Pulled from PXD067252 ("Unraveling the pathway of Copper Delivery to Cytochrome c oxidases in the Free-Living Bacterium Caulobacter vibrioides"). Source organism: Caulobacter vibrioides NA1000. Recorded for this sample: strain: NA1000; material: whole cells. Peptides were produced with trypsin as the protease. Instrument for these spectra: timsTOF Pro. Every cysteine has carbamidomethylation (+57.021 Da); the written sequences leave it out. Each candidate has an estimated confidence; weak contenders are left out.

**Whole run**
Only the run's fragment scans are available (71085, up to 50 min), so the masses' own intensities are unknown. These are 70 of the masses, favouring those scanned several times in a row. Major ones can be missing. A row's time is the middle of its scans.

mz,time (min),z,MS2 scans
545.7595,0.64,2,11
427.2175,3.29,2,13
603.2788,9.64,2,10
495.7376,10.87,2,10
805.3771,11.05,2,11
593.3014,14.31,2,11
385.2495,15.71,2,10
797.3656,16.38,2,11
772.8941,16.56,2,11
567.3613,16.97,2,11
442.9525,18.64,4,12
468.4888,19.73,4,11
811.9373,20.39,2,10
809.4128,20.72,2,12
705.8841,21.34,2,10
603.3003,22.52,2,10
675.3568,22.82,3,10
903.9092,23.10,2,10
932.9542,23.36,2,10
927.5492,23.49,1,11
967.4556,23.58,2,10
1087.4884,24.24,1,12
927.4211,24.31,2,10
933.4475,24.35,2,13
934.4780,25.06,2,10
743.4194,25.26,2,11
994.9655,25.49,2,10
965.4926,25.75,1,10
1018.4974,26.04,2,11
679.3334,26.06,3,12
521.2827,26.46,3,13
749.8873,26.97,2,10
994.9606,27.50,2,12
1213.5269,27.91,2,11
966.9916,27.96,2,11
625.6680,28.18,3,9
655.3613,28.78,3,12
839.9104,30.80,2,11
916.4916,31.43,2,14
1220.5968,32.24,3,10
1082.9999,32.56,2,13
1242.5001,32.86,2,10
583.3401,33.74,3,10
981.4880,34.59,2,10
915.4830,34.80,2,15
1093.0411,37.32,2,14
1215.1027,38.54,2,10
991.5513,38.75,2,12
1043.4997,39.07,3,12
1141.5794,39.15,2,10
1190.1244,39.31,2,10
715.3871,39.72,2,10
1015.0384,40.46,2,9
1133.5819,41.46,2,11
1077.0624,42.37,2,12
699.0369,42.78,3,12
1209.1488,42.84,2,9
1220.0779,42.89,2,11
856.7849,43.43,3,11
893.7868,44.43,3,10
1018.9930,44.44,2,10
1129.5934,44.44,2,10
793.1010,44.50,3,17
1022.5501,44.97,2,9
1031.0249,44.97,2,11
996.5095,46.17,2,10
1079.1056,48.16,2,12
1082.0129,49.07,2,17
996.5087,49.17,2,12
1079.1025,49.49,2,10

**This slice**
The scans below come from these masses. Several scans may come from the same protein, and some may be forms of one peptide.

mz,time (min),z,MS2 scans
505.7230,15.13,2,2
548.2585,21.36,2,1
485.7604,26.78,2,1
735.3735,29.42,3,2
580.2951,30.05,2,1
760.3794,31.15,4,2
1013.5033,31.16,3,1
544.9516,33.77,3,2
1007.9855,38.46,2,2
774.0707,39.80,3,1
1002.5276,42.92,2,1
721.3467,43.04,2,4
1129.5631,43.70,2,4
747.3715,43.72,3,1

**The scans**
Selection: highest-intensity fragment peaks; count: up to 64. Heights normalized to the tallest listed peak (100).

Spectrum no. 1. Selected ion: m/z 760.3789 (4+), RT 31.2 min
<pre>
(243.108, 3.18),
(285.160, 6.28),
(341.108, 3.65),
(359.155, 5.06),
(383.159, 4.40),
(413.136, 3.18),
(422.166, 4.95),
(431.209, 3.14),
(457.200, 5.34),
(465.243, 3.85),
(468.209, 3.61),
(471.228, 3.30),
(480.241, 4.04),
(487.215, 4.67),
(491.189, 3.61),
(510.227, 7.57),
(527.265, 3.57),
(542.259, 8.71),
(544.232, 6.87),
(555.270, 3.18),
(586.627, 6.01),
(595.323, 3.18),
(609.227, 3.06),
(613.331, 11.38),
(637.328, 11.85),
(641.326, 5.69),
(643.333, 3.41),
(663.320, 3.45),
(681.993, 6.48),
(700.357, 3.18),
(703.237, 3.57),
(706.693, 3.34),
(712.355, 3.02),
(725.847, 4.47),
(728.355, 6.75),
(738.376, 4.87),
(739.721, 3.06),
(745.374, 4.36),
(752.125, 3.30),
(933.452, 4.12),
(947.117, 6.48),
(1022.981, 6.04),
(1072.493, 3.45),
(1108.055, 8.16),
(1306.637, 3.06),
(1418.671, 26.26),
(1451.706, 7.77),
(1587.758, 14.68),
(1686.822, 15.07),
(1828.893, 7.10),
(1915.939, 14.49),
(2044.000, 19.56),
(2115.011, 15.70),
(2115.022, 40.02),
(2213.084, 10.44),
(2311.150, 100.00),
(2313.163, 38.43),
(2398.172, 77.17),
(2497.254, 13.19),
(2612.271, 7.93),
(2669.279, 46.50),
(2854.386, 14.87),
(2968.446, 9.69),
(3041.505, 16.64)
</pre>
What each peak is:
* 637.328 = y5
* 725.847 = y13++
* 1587.758 = y14 +H
* 1686.822 = y15 +V
* 586.627 = y16+++ +A
* 1828.893 = y17 +A
* 1915.939 = y18 +S
* 2044.000 = y20 +GA
* 681.993 = y20+++
* 2115.022 = y21 +A
* 2311.150 = y23 +PV
* 2398.172 = y24 +S
* 2497.254 = y25 +V
* 2612.271 = y26 +D
* 1306.637 = y26++
* 2669.279 = y27 +G
* 2854.386 = y29 +GQ
* 542.259 = b6
* 641.326 = b7 +V
* 728.355 = b8 +S
* 1418.671 = y29-H2O++
* 613.331 = a7
* 243.108 = int GQG
* 359.155 = int GDVS
Proposed peptide: AIGQGDVSPVAGASAAVHGAPTDRTDEAYVR, probability 0.98
From: DUF4136 domain-containing protein (CCNA_03437, A0A0H3CCA5)

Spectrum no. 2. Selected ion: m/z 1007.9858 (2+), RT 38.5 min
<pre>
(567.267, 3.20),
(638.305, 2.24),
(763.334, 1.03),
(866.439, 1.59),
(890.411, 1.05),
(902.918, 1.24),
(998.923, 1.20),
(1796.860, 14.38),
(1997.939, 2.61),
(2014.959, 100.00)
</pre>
What each peak is:
* 1796.860 = y16
* 567.267 = b5
* 638.305 = b6 +A
* 890.411 = y16-NH3++
* 2014.959 = prec
Proposed peptide: FAPNHADLDAVNAEDFLR, probability 0.60
From: D-xylose 1-dehydrogenase (CCNA_02738, A0A0H3C9W0), if the peptide is right

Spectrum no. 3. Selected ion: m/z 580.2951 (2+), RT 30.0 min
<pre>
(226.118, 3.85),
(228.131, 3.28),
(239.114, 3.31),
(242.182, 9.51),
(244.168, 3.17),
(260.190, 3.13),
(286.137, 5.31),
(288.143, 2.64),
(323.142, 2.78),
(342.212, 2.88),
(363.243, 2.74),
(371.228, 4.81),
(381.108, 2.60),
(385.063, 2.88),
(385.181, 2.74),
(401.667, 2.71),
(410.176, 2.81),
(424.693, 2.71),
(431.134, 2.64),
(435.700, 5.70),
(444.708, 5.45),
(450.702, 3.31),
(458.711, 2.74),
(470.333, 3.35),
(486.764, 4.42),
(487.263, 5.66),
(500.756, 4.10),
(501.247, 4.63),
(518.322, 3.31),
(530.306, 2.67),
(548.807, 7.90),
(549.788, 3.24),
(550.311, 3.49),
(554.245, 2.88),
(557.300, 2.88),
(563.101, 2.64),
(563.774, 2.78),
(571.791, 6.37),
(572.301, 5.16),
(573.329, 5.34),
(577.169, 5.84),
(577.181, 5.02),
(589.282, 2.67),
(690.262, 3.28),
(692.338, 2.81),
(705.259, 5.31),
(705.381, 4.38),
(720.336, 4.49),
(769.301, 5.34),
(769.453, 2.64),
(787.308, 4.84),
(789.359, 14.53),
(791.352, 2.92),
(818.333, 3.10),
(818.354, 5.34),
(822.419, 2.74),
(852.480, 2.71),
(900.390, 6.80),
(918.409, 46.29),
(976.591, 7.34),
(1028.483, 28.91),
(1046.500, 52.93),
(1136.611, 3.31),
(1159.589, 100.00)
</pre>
What each peak is: nothing assigned
Proposed peptide: no reliable match

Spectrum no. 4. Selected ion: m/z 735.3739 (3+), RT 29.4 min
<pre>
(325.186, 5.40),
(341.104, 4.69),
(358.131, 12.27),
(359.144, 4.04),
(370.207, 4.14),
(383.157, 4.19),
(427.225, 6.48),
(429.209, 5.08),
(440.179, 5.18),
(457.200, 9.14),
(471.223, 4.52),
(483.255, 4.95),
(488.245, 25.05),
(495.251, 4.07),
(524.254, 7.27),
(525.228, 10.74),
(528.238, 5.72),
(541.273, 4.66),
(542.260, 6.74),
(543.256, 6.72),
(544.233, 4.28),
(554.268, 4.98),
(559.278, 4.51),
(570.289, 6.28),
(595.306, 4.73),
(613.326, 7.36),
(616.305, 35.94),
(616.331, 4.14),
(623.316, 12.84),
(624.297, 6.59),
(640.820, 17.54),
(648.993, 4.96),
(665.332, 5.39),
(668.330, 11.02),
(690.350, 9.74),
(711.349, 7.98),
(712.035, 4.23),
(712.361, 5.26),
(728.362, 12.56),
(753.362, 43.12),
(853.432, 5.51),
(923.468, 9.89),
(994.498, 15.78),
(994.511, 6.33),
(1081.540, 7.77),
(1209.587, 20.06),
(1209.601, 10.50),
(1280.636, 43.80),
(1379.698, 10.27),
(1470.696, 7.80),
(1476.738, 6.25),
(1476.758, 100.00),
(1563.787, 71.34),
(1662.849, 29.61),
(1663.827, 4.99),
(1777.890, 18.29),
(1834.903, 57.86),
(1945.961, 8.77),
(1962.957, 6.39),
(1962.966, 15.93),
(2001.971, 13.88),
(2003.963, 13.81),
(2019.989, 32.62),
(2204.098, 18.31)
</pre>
Against scan 1, this peptide measures about 834.39 Da lighter. Recurring here: scan 1's b6 and b8. Shifted by that mass: scan 1's y14 to 753.362 (y7 here), y17 to 994.511 (y10 here), y18 to 1081.540 (y11 here), y20 to 1209.601 (y13 here), y21 to 1280.636 (y14 here).
What each peak is:
* 488.245 = y4
* 559.278 = y5 +A
* 616.305 = y6 +G
* 753.362 = y7 +H
* 923.468 = y9 +AV
* 994.511 = y10 +A
* 1081.540 = y11 +S
* 541.273 = y11++
* 1209.601 = y13 +GA
* 1280.636 = y14 +A
* 640.820 = y14++
* 1379.698 = y15 +V
* 690.350 = y15++
* 1476.758 = y16 +P
* 1563.787 = y17 +S
* 1662.849 = y18 +V
* 1777.890 = y19 +D
* 1834.903 = y20 +G
* 1962.966 = y21 +Q
* 2019.989 = y22 +G
* 370.207 = b4
* 427.225 = b5 +G
* 542.260 = b6 +D
* 728.362 = b8 +VS
* 471.223 = y4-NH3
* 1945.961 = y21-NH3
* 2001.971 = y22-H2O
* 524.254 = b6-H2O
* 525.228 = b6-NH3
* 623.316 = b7-H2O
* 624.297 = b7-NH3
* 2204.098 = prec
* 325.186 = int PVAG
* 483.255 = int PVAGAS
Proposed peptide: AIGQGDVSPVAGASAAVHGAPTDR, probability 0.99
From: DUF4136 domain-containing protein (CCNA_03437, A0A0H3CCA5)

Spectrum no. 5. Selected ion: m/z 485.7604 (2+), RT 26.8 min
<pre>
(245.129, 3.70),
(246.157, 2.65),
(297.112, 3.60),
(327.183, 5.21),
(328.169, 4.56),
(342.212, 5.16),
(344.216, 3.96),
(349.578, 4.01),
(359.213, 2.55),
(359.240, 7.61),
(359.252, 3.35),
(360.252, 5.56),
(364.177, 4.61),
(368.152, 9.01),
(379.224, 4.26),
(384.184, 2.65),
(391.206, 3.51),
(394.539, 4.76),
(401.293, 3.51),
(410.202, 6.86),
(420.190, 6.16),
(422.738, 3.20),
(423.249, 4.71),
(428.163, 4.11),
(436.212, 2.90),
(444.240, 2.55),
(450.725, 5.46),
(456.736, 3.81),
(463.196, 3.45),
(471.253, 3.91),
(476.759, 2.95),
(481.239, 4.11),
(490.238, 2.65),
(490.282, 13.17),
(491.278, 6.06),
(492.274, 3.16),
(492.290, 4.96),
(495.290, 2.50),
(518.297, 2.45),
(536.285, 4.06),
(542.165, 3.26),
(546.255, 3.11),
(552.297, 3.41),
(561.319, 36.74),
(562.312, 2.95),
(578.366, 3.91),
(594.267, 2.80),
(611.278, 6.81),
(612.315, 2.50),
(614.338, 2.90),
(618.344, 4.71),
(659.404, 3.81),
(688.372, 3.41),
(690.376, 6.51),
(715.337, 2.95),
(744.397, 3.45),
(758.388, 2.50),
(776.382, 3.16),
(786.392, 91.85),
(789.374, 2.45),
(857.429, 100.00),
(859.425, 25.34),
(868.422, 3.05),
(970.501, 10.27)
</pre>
What each peak is:
* 246.157 = y2 +AR
* 359.240 = y3 +L
* 490.282 = y4 +M
* 561.319 = y5 +A
* 618.344 = y6 +G
* 786.392 = y8 +N[Ammonia-loss]A
* 857.429 = y9 +A
* 410.202 = b5
* 481.239 = b6 +A
* 342.212 = y3-NH3
* 594.267 = b7-H2O
* 476.759 = prec-H2O++
Proposed peptide: LAN[Ammonia-loss]AGAMLAR, probability 0.75
From: Thiol:disulfide interchange protein dsbA (CCNA_00379, A0A0H3C562), if the peptide is right

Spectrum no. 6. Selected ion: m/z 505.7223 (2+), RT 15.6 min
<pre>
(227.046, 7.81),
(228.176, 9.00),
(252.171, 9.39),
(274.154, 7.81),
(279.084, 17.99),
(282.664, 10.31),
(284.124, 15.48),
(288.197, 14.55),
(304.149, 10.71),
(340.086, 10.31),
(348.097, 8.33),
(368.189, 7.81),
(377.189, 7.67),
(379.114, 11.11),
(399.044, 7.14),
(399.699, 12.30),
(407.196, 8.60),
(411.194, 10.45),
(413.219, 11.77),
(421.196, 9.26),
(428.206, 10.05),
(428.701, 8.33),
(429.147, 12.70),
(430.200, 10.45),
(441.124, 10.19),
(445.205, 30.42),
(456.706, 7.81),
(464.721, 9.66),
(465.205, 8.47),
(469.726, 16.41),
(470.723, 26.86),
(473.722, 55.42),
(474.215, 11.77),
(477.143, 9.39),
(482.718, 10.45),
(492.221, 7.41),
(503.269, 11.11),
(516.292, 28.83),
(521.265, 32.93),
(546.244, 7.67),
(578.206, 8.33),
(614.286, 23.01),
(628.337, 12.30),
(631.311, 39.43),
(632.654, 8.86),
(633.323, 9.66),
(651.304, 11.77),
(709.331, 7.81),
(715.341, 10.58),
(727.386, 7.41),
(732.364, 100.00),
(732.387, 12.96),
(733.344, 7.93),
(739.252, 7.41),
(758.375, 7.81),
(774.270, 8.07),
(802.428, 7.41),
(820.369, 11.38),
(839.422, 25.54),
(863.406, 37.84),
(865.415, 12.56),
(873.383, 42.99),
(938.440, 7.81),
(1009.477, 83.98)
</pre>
What each peak is:
* 516.292 = y4
* 631.311 = y5 +D
* 732.364 = y6 +T
* 863.406 = y7 +M
* 279.084 = b2 +M[Oxidation]M
* 614.286 = y5-NH3
* 715.341 = y6-NH3
* 477.143 = b4-H2O
* 473.722 = prec-CH4SO++
Proposed peptide: M[Oxidation]MTDNNIR, probability 0.98
From: Thiol:disulfide interchange protein dsbA (CCNA_00379, A0A0H3C562)

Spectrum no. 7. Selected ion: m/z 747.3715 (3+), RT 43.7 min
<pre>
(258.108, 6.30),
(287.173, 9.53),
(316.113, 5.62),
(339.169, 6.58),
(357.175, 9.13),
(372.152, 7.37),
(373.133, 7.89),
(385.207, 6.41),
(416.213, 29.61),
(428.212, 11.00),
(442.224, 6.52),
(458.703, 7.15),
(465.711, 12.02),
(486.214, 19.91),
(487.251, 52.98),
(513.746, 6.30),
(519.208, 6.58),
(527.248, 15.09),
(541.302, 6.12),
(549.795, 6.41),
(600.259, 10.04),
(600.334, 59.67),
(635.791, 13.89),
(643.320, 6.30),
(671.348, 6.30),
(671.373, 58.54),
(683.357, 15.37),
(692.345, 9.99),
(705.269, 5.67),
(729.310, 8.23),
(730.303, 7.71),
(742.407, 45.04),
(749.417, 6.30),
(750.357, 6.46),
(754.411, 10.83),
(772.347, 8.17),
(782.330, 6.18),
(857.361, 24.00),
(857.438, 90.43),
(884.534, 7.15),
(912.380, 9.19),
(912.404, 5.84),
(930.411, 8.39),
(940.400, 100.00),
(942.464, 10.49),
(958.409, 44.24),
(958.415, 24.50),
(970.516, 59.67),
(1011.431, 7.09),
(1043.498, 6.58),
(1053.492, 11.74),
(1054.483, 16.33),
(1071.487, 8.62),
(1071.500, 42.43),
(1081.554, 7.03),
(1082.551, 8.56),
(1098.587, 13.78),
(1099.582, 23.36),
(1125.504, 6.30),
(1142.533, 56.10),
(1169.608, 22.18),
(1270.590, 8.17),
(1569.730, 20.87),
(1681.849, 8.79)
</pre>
What each peak is:
* 287.173 = y3 +AS[Dehydrated]K
* 416.213 = y4 +E
* 487.251 = y5 +A
* 600.334 = y6 +I
* 671.373 = y7 +A
* 742.407 = y8 +A
* 857.438 = y9 +D
* 970.516 = y10 +L
* 1098.587 = y11 +Q
* 549.795 = y11++
* 1169.608 = y12 +A
* 942.464 = y19++
* 357.175 = b4
* 486.214 = b5 +E
* 600.259 = b7 +GG
* 729.310 = b8 +E
* 857.361 = b9 +Q
* 958.409 = b10 +T
* 1071.500 = b11 +L
* 1142.533 = b12 +A
* 1270.590 = b13 +Q
* 1569.730 = b16 +LDA
* 1081.554 = y11-NH3
* 339.169 = b4-H2O
* 940.400 = b10-H2O
* 1053.492 = b11-H2O
* 1054.483 = b11-NH3
* 1125.504 = b12-NH3
* 930.411 = a10
* 1043.498 = a11
* 258.108 = int EQ
* 316.113 = int GEE
* 372.152 = int GGEQ
* 373.133 = int GGEE
* 385.207 = int AIAE
* 428.212 = int AQLD
* 1082.551 = y11-NH3 M+1
Proposed peptide: LGGEEGGEQTLAQLDAAIAEAS[Dehydrated]K, probability 0.75; or LGGEEGGEQTLAQLDAAIAE[Dehydrated]ASK, probability 0.15
The fragments leave the site open.
From: Thiol:disulfide interchange protein dsbA (CCNA_00379, A0A0H3C562)

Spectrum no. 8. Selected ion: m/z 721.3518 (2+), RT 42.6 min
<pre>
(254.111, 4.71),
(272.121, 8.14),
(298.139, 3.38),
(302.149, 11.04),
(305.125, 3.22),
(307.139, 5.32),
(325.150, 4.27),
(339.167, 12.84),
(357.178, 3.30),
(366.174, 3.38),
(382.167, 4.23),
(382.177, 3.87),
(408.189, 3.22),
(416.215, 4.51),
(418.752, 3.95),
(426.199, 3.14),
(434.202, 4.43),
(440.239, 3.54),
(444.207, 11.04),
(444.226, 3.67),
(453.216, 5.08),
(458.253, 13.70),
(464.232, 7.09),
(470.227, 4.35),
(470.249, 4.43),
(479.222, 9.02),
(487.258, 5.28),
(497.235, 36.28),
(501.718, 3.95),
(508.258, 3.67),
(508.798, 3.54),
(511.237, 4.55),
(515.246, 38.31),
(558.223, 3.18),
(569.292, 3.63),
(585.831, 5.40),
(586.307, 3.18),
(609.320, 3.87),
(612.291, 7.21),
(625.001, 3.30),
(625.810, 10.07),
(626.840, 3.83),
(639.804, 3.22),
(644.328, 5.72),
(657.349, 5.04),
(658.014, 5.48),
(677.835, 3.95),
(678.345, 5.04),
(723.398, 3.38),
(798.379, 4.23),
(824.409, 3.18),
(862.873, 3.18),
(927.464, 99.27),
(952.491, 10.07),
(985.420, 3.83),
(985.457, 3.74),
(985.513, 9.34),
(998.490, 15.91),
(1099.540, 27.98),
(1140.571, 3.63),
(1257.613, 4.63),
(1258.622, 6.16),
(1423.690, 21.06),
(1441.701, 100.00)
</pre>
What each peak is:
* 302.149 = y2 +PW
* 458.253 = y3 +R
* 644.328 = y4 +W
* 927.464 = y6 +PW
* 464.232 = y6++
* 998.490 = y7 +A
* 1099.540 = y8 +T
* 1257.613 = y10 +SA
* 677.835 = y11++ +P
* 272.121 = b3 +SPS
* 444.207 = b5 +AT
* 515.246 = b6 +A
* 612.291 = b7 +P
* 798.379 = b8 +W
* 1140.571 = b10 +WR
* 440.239 = y3-H2O
* 254.111 = b3-H2O
* 325.150 = b4-H2O
* 426.199 = b5-H2O
* 497.235 = b6-H2O
* 416.215 = a5
* 1441.701 = prec
* 357.178 = int PSAT
* 1258.622 = y10 M+1
Proposed peptide: SPSATAPWWRPW, probability 0.99
From: DUF4136 domain-containing protein (CCNA_03437, A0A0H3CCA5)

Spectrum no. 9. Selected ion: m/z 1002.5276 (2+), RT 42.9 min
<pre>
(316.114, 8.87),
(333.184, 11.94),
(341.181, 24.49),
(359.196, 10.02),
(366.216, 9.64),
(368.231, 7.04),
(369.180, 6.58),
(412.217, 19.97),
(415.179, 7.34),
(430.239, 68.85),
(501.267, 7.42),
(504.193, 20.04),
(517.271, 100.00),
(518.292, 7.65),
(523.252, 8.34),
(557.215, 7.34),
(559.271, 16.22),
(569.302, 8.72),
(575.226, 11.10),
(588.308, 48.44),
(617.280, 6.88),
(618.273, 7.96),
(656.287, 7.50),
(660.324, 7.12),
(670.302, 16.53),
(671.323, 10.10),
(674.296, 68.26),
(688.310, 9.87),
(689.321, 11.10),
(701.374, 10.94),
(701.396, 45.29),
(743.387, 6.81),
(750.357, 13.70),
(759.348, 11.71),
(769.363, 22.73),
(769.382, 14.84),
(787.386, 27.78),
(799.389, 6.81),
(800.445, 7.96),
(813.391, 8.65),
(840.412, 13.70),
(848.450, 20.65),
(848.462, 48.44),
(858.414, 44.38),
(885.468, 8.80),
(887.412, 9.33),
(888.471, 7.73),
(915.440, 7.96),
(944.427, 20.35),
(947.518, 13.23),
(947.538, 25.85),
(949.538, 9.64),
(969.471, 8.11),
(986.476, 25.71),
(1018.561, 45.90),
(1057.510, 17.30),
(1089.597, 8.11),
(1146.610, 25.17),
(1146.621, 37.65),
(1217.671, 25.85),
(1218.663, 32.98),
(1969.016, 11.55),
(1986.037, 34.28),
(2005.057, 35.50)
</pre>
What each peak is:
* 333.184 = y3 +ASR
* 430.239 = y4 +P
* 517.271 = y5 +S
* 588.308 = y6 +A
* 701.396 = y7 +L
* 848.462 = y8 +F
* 947.538 = y9 +V
* 1018.561 = y10 +A
* 1089.597 = y11 +A
* 1146.621 = y12 +G
* 1217.671 = y13 +A
* 359.196 = b4
* 559.271 = b6 +AE
* 674.296 = b7 +D
* 787.386 = b8 +I
* 858.414 = b9 +A
* 915.440 = b10 +G
* 986.476 = b11 +A
* 1057.510 = b12 +A
* 501.267 = y10-NH3++
* 341.181 = b4-H2O
* 412.217 = b5-H2O
* 656.287 = b7-H2O
* 769.382 = b8-H2O
* 840.412 = b9-H2O
* 316.114 = int AED
Proposed peptide: VASTAEDIAGAAVFLASPASR, probability 0.99
From: D-xylose 1-dehydrogenase (CCNA_02738, A0A0H3C9W0)

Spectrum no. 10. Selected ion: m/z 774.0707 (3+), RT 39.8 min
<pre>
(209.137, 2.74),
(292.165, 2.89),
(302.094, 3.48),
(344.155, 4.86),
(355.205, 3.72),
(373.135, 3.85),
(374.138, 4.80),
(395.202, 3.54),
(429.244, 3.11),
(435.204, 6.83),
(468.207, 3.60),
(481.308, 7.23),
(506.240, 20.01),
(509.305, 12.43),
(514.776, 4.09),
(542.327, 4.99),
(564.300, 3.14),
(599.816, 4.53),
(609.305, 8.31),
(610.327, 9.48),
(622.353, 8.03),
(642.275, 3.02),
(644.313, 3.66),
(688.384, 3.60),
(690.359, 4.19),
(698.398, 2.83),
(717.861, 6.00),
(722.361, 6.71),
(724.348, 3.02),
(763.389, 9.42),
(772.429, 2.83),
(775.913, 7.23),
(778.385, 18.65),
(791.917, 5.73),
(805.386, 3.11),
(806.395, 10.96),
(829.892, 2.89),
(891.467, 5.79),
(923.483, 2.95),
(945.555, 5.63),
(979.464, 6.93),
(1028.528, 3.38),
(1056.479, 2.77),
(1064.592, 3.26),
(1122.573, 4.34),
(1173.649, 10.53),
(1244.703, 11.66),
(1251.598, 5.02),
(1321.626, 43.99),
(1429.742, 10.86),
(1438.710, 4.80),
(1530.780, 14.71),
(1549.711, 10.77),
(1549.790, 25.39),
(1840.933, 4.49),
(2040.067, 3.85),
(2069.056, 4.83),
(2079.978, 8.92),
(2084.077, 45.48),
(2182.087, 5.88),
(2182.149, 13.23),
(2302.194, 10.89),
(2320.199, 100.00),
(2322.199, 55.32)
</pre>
What each peak is:
* 778.385 = y8
* 891.467 = y9 +L
* 1028.528 = y10 +H
* 599.816 = y12++ +GL
* 791.917 = y16++
* 2084.077 = y21
* 395.202 = b4
* 1122.573 = b11
* 1429.742 = b14 +GLH
* 209.137 = a2
* 2320.199 = prec
Proposed peptide: HVTGETLLVDGGLHLGGASLSMR, probability 0.90
From: D-xylose 1-dehydrogenase (CCNA_02738, A0A0H3C9W0)

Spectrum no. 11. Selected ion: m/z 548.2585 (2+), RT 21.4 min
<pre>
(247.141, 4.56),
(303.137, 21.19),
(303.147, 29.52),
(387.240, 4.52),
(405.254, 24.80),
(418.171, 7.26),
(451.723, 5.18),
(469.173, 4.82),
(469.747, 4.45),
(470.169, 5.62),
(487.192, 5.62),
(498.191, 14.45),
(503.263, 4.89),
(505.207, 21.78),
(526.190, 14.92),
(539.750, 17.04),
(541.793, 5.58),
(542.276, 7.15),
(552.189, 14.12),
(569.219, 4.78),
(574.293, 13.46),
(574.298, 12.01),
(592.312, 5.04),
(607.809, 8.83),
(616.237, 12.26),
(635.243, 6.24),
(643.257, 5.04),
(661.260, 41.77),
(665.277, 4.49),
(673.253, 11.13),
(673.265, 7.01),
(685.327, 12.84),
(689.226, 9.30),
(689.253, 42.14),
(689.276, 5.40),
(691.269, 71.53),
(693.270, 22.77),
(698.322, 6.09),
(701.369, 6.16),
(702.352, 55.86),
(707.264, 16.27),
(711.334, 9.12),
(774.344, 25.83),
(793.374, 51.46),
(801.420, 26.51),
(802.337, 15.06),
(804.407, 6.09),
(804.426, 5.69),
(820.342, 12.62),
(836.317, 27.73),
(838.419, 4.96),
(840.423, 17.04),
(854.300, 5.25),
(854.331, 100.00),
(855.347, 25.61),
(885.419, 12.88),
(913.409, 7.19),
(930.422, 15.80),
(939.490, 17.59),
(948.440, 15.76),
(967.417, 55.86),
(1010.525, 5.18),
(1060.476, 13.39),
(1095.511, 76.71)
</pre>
What each peak is: nothing assigned
Proposed peptide: not identified
Seems to contain ions of: KLGEMAAHVQAAEQR (3+), giving y5 574.293, b7 701.369, y6 702.352, y7 801.420, b8 838.419

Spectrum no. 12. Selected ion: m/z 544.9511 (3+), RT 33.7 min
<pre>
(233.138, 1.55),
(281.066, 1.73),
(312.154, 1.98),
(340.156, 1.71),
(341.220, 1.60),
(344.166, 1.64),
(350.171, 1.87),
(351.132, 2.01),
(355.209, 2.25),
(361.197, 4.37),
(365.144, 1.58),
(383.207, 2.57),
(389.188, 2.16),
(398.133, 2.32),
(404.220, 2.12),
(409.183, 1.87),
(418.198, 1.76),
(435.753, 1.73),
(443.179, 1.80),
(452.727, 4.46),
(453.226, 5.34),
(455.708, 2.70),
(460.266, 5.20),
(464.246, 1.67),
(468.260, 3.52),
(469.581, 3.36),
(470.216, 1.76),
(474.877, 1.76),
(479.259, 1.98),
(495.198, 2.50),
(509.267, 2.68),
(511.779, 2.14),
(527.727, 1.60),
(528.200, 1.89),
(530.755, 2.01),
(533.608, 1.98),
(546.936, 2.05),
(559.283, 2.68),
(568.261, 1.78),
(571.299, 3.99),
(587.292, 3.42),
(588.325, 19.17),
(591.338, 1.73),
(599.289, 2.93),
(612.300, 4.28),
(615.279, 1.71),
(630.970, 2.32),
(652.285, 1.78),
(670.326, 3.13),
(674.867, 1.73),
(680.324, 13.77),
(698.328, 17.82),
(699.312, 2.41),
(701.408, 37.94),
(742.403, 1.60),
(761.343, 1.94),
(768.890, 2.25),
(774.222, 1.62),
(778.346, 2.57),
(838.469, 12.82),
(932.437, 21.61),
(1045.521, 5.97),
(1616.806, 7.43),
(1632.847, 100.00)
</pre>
What each peak is: nothing assigned
Proposed peptide: unassigned

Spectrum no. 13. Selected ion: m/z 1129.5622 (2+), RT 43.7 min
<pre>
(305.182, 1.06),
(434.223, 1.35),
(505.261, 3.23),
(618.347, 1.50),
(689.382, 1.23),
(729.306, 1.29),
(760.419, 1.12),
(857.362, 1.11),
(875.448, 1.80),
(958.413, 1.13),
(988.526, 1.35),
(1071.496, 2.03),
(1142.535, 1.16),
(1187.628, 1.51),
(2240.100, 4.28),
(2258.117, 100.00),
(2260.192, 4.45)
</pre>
What each peak is:
* 305.182 = y3 +ASK
* 434.223 = y4 +E
* 505.261 = y5 +A
* 618.347 = y6 +I
* 689.382 = y7 +A
* 760.419 = y8 +A
* 875.448 = y9 +D
* 988.526 = y10 +L
* 1187.628 = y12 +AQ
* 729.306 = b8
* 857.362 = b9 +Q
* 958.413 = b10 +T
* 1071.496 = b11 +L
* 1142.535 = b12 +A
* 2258.117 = prec
Proposed peptide: LGGEEGGEQTLAQLDAAIAEASK, probability 0.99
From: Thiol:disulfide interchange protein dsbA (CCNA_00379, A0A0H3C562)

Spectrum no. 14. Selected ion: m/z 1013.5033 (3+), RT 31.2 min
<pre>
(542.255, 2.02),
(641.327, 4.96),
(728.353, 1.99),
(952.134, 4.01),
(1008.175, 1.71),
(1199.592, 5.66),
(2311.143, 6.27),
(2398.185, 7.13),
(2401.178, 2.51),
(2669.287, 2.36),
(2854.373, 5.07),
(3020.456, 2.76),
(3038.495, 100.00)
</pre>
Same neutral mass as scan 1, in a different charge state and at about the same time. Shared peaks include scan 1's b6, b7, b8, y23, y24, y27 and y29.
What each peak is:
* 2311.143 = y23
* 2398.185 = y24 +S
* 1199.592 = y24++
* 2669.287 = y27 +GDV
* 2854.373 = y29 +GQ
* 952.134 = y29+++
* 542.255 = b6
* 641.327 = b7 +V
* 728.353 = b8 +S
* 3038.495 = prec
Proposed peptide: AIGQGDVSPVAGASAAVHGAPTDRTDEAYVR, probability 0.60
From: DUF4136 domain-containing protein (CCNA_03437, A0A0H3CCA5), if the peptide is right

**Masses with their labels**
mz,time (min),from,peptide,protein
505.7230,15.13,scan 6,M[Oxidation]MTDNNIR,Thiol:disulfide interchange protein dsbA (A0A0H3C562)
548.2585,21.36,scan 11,unlabelled,-
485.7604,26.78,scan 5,LAN[Ammonia-loss]AGAMLAR (uncertain),"Thiol:disulfide interchange protein dsbA (A0A0H3C562), if the peptide is right"
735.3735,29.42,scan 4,AIGQGDVSPVAGASAAVHGAPTDR,DUF4136 domain-containing protein (A0A0H3CCA5)
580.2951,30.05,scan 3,unlabelled,-
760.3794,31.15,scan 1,AIGQGDVSPVAGASAAVHGAPTDRTDEAYVR,DUF4136 domain-containing protein (A0A0H3CCA5)
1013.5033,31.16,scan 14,AIGQGDVSPVAGASAAVHGAPTDRTDEAYVR (uncertain),"DUF4136 domain-containing protein (A0A0H3CCA5), if the peptide is right"
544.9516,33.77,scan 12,unlabelled,-
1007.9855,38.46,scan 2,FAPNHADLDAVNAEDFLR (uncertain),"D-xylose 1-dehydrogenase (A0A0H3C9W0), if the peptide is right"
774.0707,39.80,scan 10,HVTGETLLVDGGLHLGGASLSMR,D-xylose 1-dehydrogenase (A0A0H3C9W0)
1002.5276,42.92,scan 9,VASTAEDIAGAAVFLASPASR,D-xylose 1-dehydrogenase (A0A0H3C9W0)
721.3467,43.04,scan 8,SPSATAPWWRPW,DUF4136 domain-containing protein (A0A0H3CCA5)
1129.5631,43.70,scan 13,LGGEEGGEQTLAQLDAAIAEASK,Thiol:disulfide interchange protein dsbA (A0A0H3C562)
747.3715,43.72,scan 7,LGGEEGGEQTLAQLDAAIAEAS[Dehydrated]K (site uncertain),Thiol:disulfide interchange protein dsbA (A0A0H3C562)

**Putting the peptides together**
- Scans 1, 4 and 8: 3 peptides of DUF4136 domain-containing protein (CCNA_03437, A0A0H3CCA5). These scans cover residues 23-53 and 103-114 of its 165 residues. Scan 14 may belong here too.
- Scans 6, 7 and 13: 2 peptides of Thiol:disulfide interchange protein dsbA (CCNA_00379, A0A0H3C562). These scans cover residues 163-170 and 182-204 of its 204 residues. Scan 5 may belong here too.
- Scans 9 and 10: 2 peptides of D-xylose 1-dehydrogenase (CCNA_02738, A0A0H3C9W0). These scans cover residues 230-273 of its 273 residues. Scan 2 may belong here too.